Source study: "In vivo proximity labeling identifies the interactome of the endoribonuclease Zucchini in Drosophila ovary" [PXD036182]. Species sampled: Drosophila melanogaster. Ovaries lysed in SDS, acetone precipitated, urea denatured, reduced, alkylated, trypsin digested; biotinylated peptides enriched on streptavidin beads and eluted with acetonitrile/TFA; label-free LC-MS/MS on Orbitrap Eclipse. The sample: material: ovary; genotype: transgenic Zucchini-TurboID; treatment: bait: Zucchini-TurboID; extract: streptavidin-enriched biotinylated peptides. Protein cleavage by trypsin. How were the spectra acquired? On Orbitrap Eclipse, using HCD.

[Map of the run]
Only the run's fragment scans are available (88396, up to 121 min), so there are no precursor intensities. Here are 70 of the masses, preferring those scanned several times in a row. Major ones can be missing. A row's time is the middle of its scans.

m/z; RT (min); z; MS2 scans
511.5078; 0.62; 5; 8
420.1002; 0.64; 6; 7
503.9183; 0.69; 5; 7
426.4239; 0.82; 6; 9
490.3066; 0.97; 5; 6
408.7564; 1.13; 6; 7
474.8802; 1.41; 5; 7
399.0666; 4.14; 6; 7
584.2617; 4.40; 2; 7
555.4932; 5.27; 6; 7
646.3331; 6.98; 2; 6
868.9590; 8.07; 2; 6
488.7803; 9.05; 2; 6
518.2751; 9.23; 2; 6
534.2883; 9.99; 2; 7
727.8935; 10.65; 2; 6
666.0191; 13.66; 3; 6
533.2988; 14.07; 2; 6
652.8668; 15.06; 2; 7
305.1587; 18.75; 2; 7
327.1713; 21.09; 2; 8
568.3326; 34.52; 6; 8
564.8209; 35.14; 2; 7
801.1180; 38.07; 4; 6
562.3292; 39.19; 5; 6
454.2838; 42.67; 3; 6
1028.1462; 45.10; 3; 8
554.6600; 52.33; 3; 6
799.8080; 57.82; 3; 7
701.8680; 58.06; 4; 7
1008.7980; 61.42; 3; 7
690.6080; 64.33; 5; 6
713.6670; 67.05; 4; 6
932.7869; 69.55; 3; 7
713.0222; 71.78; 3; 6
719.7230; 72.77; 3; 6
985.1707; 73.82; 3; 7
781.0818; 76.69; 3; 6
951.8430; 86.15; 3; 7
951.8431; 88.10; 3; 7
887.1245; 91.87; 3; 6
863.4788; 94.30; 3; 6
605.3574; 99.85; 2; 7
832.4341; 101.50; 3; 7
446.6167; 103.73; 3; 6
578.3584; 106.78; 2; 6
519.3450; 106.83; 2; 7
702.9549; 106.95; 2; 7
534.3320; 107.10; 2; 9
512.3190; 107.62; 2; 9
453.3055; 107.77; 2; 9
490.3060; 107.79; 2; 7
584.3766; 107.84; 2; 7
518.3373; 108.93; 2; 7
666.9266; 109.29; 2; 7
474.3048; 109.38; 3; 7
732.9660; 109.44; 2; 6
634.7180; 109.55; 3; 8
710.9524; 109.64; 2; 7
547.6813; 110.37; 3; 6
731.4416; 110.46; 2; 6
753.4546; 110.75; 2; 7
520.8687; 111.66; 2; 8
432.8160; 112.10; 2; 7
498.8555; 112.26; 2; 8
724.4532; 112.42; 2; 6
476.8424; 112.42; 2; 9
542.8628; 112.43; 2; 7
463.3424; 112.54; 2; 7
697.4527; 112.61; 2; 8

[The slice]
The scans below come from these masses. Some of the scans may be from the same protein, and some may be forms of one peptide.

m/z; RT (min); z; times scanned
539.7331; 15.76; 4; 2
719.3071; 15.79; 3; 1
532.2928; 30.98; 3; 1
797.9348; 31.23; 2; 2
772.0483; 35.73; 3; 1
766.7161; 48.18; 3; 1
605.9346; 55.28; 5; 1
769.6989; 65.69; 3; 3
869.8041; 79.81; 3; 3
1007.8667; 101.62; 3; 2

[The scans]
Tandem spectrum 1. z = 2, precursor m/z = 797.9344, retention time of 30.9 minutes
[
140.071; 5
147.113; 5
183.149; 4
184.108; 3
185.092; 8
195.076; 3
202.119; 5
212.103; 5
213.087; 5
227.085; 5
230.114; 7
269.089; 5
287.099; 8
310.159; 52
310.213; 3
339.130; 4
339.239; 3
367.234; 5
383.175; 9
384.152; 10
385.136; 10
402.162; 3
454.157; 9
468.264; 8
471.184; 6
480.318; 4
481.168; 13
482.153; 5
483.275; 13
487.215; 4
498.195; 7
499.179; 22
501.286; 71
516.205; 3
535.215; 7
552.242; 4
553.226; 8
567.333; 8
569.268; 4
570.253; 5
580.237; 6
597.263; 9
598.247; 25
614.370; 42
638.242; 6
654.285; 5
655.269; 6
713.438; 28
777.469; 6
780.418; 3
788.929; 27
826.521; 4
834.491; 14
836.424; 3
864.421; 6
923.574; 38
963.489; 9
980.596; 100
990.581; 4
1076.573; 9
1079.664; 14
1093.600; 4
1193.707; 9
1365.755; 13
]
Annotation: {"y1 +K": 147.113, "y2 +K[Biotin]": 501.286, "y3 +I": 614.370, "y4 +V": 713.438, "y5 +I": 826.521, "y6 +P": 923.574, "y7 +G": 980.596, "y8 +V": 1079.664, "y9 +N": 1193.707, "y11 +GD": 1365.755, "b2 +QT": 230.114, "b4 +GD": 402.162, "b5 +N": 516.205, "y2-H2O": 483.275, "b2-H2O": 212.103, "b2-NH3": 213.087, "b4-H2O": 384.152, "b4-NH3": 385.136, "b5-H2O": 498.195, "b5-NH3": 499.179, "b6-H2O": 597.263, "b6-NH3": 598.247, "b7-H2O": 654.285, "b7-NH3": 655.269, "b9-H2O": 864.421, "b10-H2O": 963.489, "b11-H2O": 1076.573, "a2": 202.119, "parent-H2O^2+": 788.929, "internal GDN": 287.099, "internal PIV": 310.213, "internal VGPI": 367.234, "internal IK[Biotin]": 468.264, "internal VIK[Biotin]": 567.333, "internal PIVIK[Biotin]": 777.469}
Match: QTGDNVGPIVIK[Biotin]K
ID confidence: 0.90

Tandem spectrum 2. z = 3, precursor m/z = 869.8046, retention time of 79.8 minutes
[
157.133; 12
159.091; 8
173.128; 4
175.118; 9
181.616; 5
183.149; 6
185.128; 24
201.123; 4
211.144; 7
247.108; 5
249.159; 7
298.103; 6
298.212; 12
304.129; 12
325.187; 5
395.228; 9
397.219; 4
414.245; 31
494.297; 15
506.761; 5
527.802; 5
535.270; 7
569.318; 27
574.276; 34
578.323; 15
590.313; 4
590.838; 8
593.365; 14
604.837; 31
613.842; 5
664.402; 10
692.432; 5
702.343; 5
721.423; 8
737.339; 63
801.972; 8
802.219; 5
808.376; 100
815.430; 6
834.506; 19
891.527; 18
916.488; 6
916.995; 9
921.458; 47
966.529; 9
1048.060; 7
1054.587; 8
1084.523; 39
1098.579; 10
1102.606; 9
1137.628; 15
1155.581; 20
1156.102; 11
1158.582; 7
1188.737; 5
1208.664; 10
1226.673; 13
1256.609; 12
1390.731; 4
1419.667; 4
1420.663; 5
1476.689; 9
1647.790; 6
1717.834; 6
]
Annotation: {"y1 +R": 175.118, "y4 +PAA": 414.245, "y5 +C[Carbamidomethyl]": 574.276, "y6 +Y": 737.339, "y7 +A": 808.376, "y8 +L": 921.458, "y9 +Y": 1084.523, "y11 +TA": 1256.609, "y12 +Y": 1419.667, "y13 +G": 1476.689, "y16 +AGL": 1717.834, "b2 +AL": 185.128, "b3 +I": 298.212, "b6 +PPT": 593.365, "b7 +V": 692.432, "b13": 1188.737, "y4-NH3": 397.219, "a2": 157.133, "internal TV-CO": 173.128, "internal IP-CO": 183.149, "internal TV": 201.123, "internal IP": 211.144, "internal PPTV": 395.228, "internal PPTVV": 494.297, "y12 M+1": 1420.663}
Match: ALIPPTVVVAGLGYTAYLAYC[Carbamidomethyl]PAAR
ID confidence: 0.99

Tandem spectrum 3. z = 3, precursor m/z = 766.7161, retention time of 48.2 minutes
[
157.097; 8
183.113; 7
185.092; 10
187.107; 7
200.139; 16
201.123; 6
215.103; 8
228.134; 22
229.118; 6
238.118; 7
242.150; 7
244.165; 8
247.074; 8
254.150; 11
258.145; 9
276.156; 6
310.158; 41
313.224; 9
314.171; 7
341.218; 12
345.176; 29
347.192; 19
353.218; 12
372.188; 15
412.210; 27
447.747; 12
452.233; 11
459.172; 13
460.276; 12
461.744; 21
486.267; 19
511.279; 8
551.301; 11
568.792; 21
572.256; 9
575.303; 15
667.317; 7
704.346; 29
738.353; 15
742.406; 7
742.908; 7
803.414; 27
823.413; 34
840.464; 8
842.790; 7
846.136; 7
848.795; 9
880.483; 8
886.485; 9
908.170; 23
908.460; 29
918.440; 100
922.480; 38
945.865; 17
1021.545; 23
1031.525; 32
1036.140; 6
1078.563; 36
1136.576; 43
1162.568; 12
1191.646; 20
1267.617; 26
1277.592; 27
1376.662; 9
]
Annotation: {"y2 +EK": 276.156, "y3 +A": 347.192, "y4 +I": 460.276, "y5 +D": 575.303, "y6 +E": 704.346, "y7 +V": 803.414, "y8 +D": 918.440, "y9 +I": 1031.525, "y10 +M": 1162.568, "y11 +D": 1277.592, "y12 +V": 1376.662, "b3 +KNE": 372.188, "b5 +PK[Biotin]": 823.413, "b5^2+": 412.210, "b6 +V": 922.480, "b6^2+": 461.744, "b7 +V": 1021.545, "b7^2+": 511.279, "b8 +D": 1136.576, "b8^2+": 568.792, "b9 +M": 1267.617, "y2-H2O": 258.145, "internal VD-CO": 187.107, "internal ID-CO": 201.123, "internal VD": 215.103, "internal ID": 229.118, "internal DM": 247.074, "internal VVD": 314.171, "internal PK[Biotin]": 452.233, "internal DVED": 459.172, "internal PK[Biotin]V": 551.301}
Match: KNEPK[Biotin]VVDMIDVEDIAEK
ID confidence: 0.90

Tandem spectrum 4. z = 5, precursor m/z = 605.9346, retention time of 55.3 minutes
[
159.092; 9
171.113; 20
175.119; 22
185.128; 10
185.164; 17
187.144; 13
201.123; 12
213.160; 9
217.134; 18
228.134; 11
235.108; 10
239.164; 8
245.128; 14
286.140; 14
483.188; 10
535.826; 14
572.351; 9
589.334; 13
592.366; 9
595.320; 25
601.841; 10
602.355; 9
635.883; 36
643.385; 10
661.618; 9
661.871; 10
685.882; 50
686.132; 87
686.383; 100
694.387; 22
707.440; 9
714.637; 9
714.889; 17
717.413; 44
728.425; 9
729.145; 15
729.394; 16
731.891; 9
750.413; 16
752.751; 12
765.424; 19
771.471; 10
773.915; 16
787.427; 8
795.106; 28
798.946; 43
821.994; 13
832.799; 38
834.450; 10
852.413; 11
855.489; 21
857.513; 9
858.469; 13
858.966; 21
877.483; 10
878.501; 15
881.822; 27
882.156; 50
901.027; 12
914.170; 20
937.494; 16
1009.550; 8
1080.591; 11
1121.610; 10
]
Annotation: {"y1 +R": 175.119, "y9^2+": 535.826, "y10^2+ +I": 592.366, "y11^2+ +S": 635.883, "y12^2+ +Y": 717.413, "y13^2+ +Y": 798.946, "y14^2+ +L": 855.489, "y19^3+": 795.106, "y20^3+ +L": 832.799, "y21^3+ +F": 881.822, "y22^3+ +P": 914.170, "b2 +LG": 171.113, "b3 +D": 286.140, "y21^3+ M+1": 882.156}
Match: LGDPFLQTRC[Carbamidomethyl]KLYYSISLIQRGQLR
ID confidence: 0.99

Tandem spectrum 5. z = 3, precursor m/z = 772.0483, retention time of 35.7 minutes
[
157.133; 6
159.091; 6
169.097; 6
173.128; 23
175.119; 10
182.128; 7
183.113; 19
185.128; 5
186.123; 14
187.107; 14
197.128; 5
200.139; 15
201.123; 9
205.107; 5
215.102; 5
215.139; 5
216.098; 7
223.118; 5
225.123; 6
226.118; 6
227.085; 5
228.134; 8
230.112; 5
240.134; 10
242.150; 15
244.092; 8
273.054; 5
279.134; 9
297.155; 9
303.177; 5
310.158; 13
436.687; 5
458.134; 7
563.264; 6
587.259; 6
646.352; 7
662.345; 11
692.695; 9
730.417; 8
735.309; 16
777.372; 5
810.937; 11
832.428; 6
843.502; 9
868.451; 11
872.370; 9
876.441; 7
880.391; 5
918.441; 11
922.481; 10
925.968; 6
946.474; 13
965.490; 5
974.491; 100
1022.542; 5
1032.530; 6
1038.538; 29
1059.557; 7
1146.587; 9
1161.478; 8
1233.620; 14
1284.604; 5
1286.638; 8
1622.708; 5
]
Annotation: {"y8": 918.441, "b6": 922.481, "b2-NH3": 226.118}
Match: KNEPK[Biotin]VVDM[Oxidation]IDVEDIAEK
ID confidence: 0.30
Other possibilities: K[Biotin]NEPKVVDM[Oxidation]IDVEDIAEK (0.05); none of these (0.65)
Same sequence; the site is what is uncertain.

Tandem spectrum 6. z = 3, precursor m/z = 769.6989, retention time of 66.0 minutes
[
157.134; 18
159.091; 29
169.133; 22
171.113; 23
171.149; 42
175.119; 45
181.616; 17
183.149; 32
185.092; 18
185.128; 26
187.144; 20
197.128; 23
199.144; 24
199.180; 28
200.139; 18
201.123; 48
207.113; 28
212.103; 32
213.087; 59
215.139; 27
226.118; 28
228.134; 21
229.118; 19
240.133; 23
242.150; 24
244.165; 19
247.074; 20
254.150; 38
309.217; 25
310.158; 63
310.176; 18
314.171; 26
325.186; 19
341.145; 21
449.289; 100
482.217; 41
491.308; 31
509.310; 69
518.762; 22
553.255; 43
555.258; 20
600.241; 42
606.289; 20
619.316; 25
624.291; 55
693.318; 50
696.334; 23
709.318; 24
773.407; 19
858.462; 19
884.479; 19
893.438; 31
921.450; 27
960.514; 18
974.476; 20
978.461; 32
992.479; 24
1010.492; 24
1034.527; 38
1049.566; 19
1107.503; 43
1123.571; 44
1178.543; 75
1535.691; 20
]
Annotation: {"y1 +R": 175.119, "y3 +FC[Carbamidomethyl]": 482.217, "y4 +A": 553.255, "y5 +A": 624.291, "y6 +K[Biotin]": 978.461, "y7 +E": 1107.503, "y8 +A": 1178.543, "y11 +EDI": 1535.691, "b2 +VV": 199.144, "b3 +D": 314.171, "a2": 171.149, "internal AEK[Biotin]": 555.258}
Match: VVDMIDVEDIAEK[Biotin]AAFC[Carbamidomethyl]R
ID confidence: 0.90

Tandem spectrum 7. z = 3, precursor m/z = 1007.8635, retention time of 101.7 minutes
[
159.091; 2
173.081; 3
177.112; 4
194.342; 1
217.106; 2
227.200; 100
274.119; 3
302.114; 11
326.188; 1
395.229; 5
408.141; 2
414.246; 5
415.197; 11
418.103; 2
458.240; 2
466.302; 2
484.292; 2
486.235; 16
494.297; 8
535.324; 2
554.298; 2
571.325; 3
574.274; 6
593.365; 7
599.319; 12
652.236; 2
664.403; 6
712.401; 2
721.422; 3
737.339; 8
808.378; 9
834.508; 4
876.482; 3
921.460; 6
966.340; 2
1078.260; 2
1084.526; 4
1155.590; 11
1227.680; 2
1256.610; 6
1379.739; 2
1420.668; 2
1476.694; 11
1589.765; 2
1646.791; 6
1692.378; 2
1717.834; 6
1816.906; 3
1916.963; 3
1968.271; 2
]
Compared with scan 2, this peptide measures about 414.18 Da heavier. Shared peaks include scan 2's y5, y6, y7, y8, y9, y11, y13 and y16. Moved by the same mass: scan 2's b2 to 599.319 (b5 here), b3 to 712.401 (b6 here).
Annotation: {"y4": 414.246, "y5 +C[Carbamidomethyl]": 574.274, "y6 +Y": 737.339, "y7 +A": 808.378, "y8 +L": 921.460, "y9 +Y": 1084.526, "y11 +TA": 1256.610, "y13 +GY": 1476.694, "y14 +L": 1589.765, "y15 +G": 1646.791, "y16 +A": 1717.834, "y17 +V": 1816.906, "b2 +DW": 302.114, "b3 +L": 415.197, "b4 +A": 486.235, "b5 +L": 599.319, "b6 +I": 712.401, "a2": 274.119, "a4": 458.240, "a5": 571.325, "internal PPTV": 395.229, "internal WLAL": 484.292, "internal PPTVV": 494.297, "internal PPTVVV": 593.365, "immonium W": 159.091}
Match: DWLALIPPTVVVAGLGYTAYLAYC[Carbamidomethyl]PAAR
ID confidence: 0.90

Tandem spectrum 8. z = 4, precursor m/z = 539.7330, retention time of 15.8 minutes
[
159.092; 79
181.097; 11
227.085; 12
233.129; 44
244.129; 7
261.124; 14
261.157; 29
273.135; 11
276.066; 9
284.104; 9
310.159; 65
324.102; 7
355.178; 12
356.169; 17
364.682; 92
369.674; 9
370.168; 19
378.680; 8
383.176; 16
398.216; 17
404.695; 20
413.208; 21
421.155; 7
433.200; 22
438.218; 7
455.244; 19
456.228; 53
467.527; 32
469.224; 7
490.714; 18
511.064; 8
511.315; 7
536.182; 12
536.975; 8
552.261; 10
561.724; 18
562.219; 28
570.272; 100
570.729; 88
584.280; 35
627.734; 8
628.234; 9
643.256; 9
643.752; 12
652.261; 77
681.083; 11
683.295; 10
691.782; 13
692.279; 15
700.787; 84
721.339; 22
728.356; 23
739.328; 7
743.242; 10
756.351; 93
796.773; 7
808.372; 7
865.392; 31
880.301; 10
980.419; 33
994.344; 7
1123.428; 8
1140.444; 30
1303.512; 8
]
Annotation: {"y2 +NK": 261.157, "y3 +H": 398.216, "y5 +GE": 584.280, "y6 +H": 721.339, "y7 +S": 808.372, "y8 +G": 865.392, "y8^2+": 433.200, "y9 +D": 980.419, "y9^2+": 490.714, "y10 +C[Carbamidomethyl]": 1140.444, "y10^2+": 570.729, "y11 +Y": 1303.512, "y11^2+": 652.261, "y12^2+ +P": 700.787, "y12^3+": 467.527, "b2 +TK[Biotin]": 456.228, "b3 +N": 570.272, "b4 +W": 756.351, "b4^2+": 378.680, "y2-NH3": 244.129, "y10-NH3": 1123.428, "y10-H2O^2+": 561.724, "y10-NH3^2+": 562.219, "y11-H2O^2+": 643.256, "y11-NH3^2+": 643.752, "y12-H2O^2+": 691.782, "y12-NH3^2+": 692.279, "b2-H2O": 438.218, "b3-H2O": 552.261, "b4-NH3": 739.328, "b4-H2O^2+": 369.674, "b4-NH3^2+": 370.168, "a4": 728.356, "internal PY-CO": 233.129, "internal PY": 261.124, "internal C[Carbamidomethyl]D": 276.066, "internal YC[Carbamidomethyl]": 324.102, "internal PYC[Carbamidomethyl]": 421.155, "internal K[Biotin]N": 469.224, "internal PYC[Carbamidomethyl]D": 536.182, "immonium W": 159.092}
Match: TK[Biotin]NWPYC[Carbamidomethyl]DGSHGEHNK
ID confidence: 0.90

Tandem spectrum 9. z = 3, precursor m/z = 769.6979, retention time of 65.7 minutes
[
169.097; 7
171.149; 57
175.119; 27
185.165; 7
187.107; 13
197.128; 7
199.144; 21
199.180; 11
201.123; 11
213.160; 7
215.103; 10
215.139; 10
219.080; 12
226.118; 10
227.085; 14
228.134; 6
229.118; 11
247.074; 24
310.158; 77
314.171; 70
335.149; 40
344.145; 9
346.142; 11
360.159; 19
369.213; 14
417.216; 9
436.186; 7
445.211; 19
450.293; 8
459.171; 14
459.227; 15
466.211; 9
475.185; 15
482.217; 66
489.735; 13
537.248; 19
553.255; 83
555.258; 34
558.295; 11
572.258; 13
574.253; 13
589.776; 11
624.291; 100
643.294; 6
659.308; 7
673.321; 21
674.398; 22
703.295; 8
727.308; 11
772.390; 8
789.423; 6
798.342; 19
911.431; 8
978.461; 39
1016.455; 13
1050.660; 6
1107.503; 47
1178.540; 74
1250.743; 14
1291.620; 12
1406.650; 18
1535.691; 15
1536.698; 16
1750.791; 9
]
The same precursor as scan 6 and at about the same time. Recurring here: that scan's y1, y3, y4, y5, y6, y7, y8 and y11.
Annotation: {"y1 +R": 175.119, "y2 +C[Carbamidomethyl]": 335.149, "y3 +F": 482.217, "y4 +A": 553.255, "y5 +A": 624.291, "y6 +K[Biotin]": 978.461, "y6^2+": 489.735, "y7 +E": 1107.503, "y8 +A": 1178.540, "y8^2+": 589.776, "y9 +I": 1291.620, "y10 +D": 1406.650, "y11 +E": 1535.691, "b2 +VV": 199.144, "b3 +D": 314.171, "b4 +M": 445.211, "b5 +I": 558.295, "b6 +D": 673.321, "b7 +V": 772.390, "b9 +ED": 1016.455, "a2": 171.149, "a4": 417.216, "internal VD-CO": 187.107, "internal ID-CO": 201.123, "internal VD": 215.103, "internal DM-CO": 219.080, "internal ID": 229.118, "internal DM": 247.074, "internal DVE": 344.145, "internal VDM": 346.142, "internal DMI": 360.159, "internal DVED": 459.171, "internal VDMI": 459.227, "internal DMID": 475.185, "internal AEK[Biotin]-H2O": 537.248, "internal AEK[Biotin]": 555.258, "y11 M+1": 1536.698}
Match: VVDMIDVEDIAEK[Biotin]AAFC[Carbamidomethyl]R
ID confidence: 0.90

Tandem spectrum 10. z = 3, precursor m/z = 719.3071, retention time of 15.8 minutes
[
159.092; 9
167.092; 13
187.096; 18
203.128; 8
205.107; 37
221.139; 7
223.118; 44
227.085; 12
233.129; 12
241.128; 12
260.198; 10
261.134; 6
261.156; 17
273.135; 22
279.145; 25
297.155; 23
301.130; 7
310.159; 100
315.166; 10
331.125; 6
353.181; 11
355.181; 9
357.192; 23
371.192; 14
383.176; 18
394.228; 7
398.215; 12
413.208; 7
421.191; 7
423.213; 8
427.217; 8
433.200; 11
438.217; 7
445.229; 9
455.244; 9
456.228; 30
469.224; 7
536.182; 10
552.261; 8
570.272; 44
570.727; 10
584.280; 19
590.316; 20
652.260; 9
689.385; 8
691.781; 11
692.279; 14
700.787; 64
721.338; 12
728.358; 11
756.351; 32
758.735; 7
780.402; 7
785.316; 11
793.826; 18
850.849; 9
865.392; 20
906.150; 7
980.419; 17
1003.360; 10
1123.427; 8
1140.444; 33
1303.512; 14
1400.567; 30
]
Same neutral mass as scan 8, at another charge and at about the same time. The peaks in common include that scan's y8, y8^2+, y9, y10, y10^2+, y11, y11^2+ and y12^2+.
Annotation: {"y2 +NK": 261.156, "y3 +H": 398.215, "y5 +GE": 584.280, "y6 +H": 721.338, "y8 +GS": 865.392, "y8^2+": 433.200, "y9 +D": 980.419, "y10 +C[Carbamidomethyl]": 1140.444, "y10^2+": 570.727, "y11 +Y": 1303.512, "y11^2+": 652.260, "y12 +P": 1400.567, "y12^2+": 700.787, "y13^2+ +W": 793.826, "y14^2+ +N": 850.849, "b2 +TK[Biotin]": 456.228, "b3 +N": 570.272, "b4 +W": 756.351, "y10-NH3": 1123.427, "y12-H2O^2+": 691.781, "y12-NH3^2+": 692.279, "y13-NH3^2+": 785.316, "b2-H2O": 438.217, "b3-H2O": 552.261, "a4": 728.358, "internal NW-CO": 273.135, "internal NW": 301.130, "internal K[Biotin]N": 469.224, "internal PYC[Carbamidomethyl]D": 536.182, "immonium W": 159.092}
Match: TK[Biotin]NWPYC[Carbamidomethyl]DGSHGEHNK
ID confidence: 0.90

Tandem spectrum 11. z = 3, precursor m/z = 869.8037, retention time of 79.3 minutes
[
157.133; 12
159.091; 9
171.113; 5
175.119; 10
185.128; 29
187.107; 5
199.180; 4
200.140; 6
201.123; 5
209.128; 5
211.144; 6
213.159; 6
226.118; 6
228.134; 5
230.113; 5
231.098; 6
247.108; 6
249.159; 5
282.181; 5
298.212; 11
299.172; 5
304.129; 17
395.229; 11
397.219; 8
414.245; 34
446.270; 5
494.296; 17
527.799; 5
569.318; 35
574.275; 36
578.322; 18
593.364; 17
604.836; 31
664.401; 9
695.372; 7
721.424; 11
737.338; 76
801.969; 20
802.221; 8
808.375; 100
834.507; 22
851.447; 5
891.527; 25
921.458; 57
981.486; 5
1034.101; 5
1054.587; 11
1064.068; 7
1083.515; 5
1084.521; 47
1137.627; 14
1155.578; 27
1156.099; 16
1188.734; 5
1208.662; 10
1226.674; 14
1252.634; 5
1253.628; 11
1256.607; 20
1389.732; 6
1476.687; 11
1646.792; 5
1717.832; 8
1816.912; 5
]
Same precursor as scan 2. Shared peaks include scan 2's y5, y6, y7, y8, y9, y11, y13 and y16.
Annotation: {"y1 +R": 175.119, "y4 +PAA": 414.245, "y5 +C[Carbamidomethyl]": 574.275, "y6 +Y": 737.338, "y7 +A": 808.375, "y8 +L": 921.458, "y9 +Y": 1084.521, "y11 +TA": 1256.607, "y13 +GY": 1476.687, "y15 +GL": 1646.792, "y16 +A": 1717.832, "y17 +V": 1816.912, "b2 +AL": 185.128, "b3 +I": 298.212, "b6 +PPT": 593.364, "b13": 1188.734, "y4-NH3": 397.219, "a2": 157.133, "internal VA": 171.113, "internal TV": 201.123, "internal IP": 211.144, "internal VAG": 228.134, "internal AGLG": 299.172, "internal PPTV": 395.229, "internal PPTVV": 494.296}
Match: ALIPPTVVVAGLGYTAYLAYC[Carbamidomethyl]PAAR
ID confidence: 0.99

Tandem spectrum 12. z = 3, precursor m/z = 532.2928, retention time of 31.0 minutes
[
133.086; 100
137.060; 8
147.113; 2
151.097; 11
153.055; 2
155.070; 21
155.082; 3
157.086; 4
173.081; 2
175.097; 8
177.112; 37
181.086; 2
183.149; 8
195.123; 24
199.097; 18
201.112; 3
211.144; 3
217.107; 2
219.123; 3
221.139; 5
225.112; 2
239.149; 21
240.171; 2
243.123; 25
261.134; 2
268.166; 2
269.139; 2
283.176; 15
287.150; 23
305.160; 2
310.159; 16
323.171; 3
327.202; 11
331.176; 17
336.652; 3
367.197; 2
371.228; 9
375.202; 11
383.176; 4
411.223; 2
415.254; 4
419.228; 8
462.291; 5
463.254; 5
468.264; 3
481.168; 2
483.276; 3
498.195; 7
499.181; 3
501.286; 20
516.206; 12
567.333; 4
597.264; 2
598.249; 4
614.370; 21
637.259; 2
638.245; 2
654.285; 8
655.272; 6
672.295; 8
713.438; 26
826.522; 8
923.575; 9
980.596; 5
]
Same neutral mass as scan 1, at another charge and at about the same time. Recurring here: that scan's b5, y1, y2, y3, y4, y5, y6 and y7.
Annotation: {"y1 +K": 147.113, "y2 +K[Biotin]": 501.286, "y3 +I": 614.370, "y4 +V": 713.438, "y5 +I": 826.522, "y6 +P": 923.575, "y6^2+": 462.291, "y7 +G": 980.596, "b5": 516.206, "b7 +VG": 672.295, "y2-H2O": 483.276, "b5-H2O": 498.195, "b5-NH3": 499.181, "b6-H2O": 597.264, "b6-NH3": 598.249, "b7-H2O": 654.285, "b7-NH3": 655.272, "internal GPI": 268.166, "internal VIK[Biotin]": 567.333}
Match: QTGDNVGPIVIK[Biotin]K
ID confidence: 0.80
Other possibilities: QTGDNVGPIVIKK[Biotin] (0.05)
Same sequence; the site is what is uncertain.

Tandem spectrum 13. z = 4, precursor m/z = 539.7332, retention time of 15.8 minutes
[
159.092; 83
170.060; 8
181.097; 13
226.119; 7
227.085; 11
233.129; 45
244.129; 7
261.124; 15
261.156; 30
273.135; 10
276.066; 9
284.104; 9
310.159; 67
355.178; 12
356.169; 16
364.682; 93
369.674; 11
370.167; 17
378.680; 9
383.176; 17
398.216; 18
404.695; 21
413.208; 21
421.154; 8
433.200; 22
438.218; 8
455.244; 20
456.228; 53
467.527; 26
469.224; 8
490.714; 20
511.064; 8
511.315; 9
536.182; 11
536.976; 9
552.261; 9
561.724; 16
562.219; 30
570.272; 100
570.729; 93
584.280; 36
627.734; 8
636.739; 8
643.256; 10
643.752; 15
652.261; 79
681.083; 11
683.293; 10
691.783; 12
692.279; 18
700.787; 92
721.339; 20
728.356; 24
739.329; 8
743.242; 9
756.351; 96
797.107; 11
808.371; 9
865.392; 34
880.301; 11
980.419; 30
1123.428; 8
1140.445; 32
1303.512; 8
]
Same precursor as scan 8 and at about the same time. The peaks in common include that scan's y9, y9^2+, y10, y10^2+, y11, y11^2+, y12^2+ and y12^3+.
Annotation: {"y2 +NK": 261.156, "y3 +H": 398.216, "y5 +GE": 584.280, "y6 +H": 721.339, "y7 +S": 808.371, "y8 +G": 865.392, "y8^2+": 433.200, "y9 +D": 980.419, "y9^2+": 490.714, "y10 +C[Carbamidomethyl]": 1140.445, "y10^2+": 570.729, "y11 +Y": 1303.512, "y11^2+": 652.261, "y12^2+ +P": 700.787, "y12^3+": 467.527, "b2 +TK[Biotin]": 456.228, "b3 +N": 570.272, "b4 +W": 756.351, "b4^2+": 378.680, "y2-NH3": 244.129, "y10-NH3": 1123.428, "y10-H2O^2+": 561.724, "y10-NH3^2+": 562.219, "y11-H2O^2+": 643.256, "y11-NH3^2+": 643.752, "y12-H2O^2+": 691.783, "y12-NH3^2+": 692.279, "b2-H2O": 438.218, "b3-H2O": 552.261, "b4-NH3": 739.329, "b4-H2O^2+": 369.674, "b4-NH3^2+": 370.167, "a4": 728.356, "internal PY-CO": 233.129, "internal PY": 261.124, "internal C[Carbamidomethyl]D": 276.066, "internal PYC[Carbamidomethyl]": 421.154, "internal K[Biotin]N": 469.224, "internal PYC[Carbamidomethyl]D": 536.182, "immonium W": 159.092}
Match: TK[Biotin]NWPYC[Carbamidomethyl]DGSHGEHNK
ID confidence: 0.90

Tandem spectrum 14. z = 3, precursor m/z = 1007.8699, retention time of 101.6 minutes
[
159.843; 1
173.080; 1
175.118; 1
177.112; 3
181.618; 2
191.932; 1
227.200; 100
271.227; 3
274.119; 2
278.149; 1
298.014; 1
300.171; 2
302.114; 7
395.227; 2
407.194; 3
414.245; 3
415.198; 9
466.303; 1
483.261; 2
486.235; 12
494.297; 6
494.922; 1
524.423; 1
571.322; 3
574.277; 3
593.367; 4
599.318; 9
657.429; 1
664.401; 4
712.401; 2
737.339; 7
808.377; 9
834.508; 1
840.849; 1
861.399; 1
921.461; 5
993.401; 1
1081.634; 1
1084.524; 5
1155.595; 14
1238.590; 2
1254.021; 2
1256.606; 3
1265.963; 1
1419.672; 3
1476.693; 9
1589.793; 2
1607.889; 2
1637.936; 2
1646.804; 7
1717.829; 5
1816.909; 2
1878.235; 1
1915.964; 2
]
Same precursor as scan 7 and at about the same time. Recurring here: that scan's y7, y8, y9, y11, y13, y15, y16 and y17.
Annotation: {"y1 +R": 175.118, "y4 +PAA": 414.245, "y5 +C[Carbamidomethyl]": 574.277, "y6 +Y": 737.339, "y7 +A": 808.377, "y8 +L": 921.461, "y9 +Y": 1084.524, "y11 +TA": 1256.606, "y12 +Y": 1419.672, "y13 +G": 1476.693, "y15 +GL": 1646.804, "y16 +A": 1717.829, "y17 +V": 1816.909, "y18 +V": 1915.964, "y22^2+": 1155.595, "b2 +DW": 302.114, "b3 +L": 415.198, "b4 +A": 486.235, "b5 +L": 599.318, "b6 +I": 712.401, "y11-H2O": 1238.590, "a2": 274.119, "a5": 571.322, "internal WL": 300.171, "internal PPTV": 395.227, "internal PPTVV": 494.297, "internal PPTVVV": 593.367}
Match: DWLALIPPTVVVAGLGYTAYLAYC[Carbamidomethyl]PAAR
ID confidence: 0.99

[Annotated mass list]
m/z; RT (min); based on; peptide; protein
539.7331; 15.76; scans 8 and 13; TK[Biotin]NWPYC[Carbamidomethyl]DGSHGEHNK; Cisd
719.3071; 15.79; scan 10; TK[Biotin]NWPYC[Carbamidomethyl]DGSHGEHNK; Cisd
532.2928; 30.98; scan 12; QTGDNVGPIVIK[Biotin]K (site uncertain); Cisd
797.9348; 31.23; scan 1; QTGDNVGPIVIK[Biotin]K; Cisd
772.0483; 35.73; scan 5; KNEPK[Biotin]VVDM[Oxidation]IDVEDIAEK (only a guess); Cisd, if the peptide is right
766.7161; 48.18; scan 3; KNEPK[Biotin]VVDMIDVEDIAEK; Cisd
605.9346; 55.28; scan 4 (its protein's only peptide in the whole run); LGDPFLQTRC[Carbamidomethyl]KLYYSISLIQRGQLR; GH02722p (Q9W3F5) (rests on one peptide)
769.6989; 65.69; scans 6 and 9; VVDMIDVEDIAEK[Biotin]AAFC[Carbamidomethyl]R; Cisd
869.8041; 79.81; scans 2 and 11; ALIPPTVVVAGLGYTAYLAYC[Carbamidomethyl]PAAR; Cisd
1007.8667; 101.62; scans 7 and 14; DWLALIPPTVVVAGLGYTAYLAYC[Carbamidomethyl]PAAR; Cisd

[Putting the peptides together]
- Scans 1, 2, 3, 6, 7, 8, 9, 10, 11, 12, 13 and 14: 6 peptides of CDGSH iron-sulfur domain protein (Cisd, Q9VAM6). These scans cover residues 35-62, 79-101 and 105-133 of its 133 residues. Scan 5 may belong here too.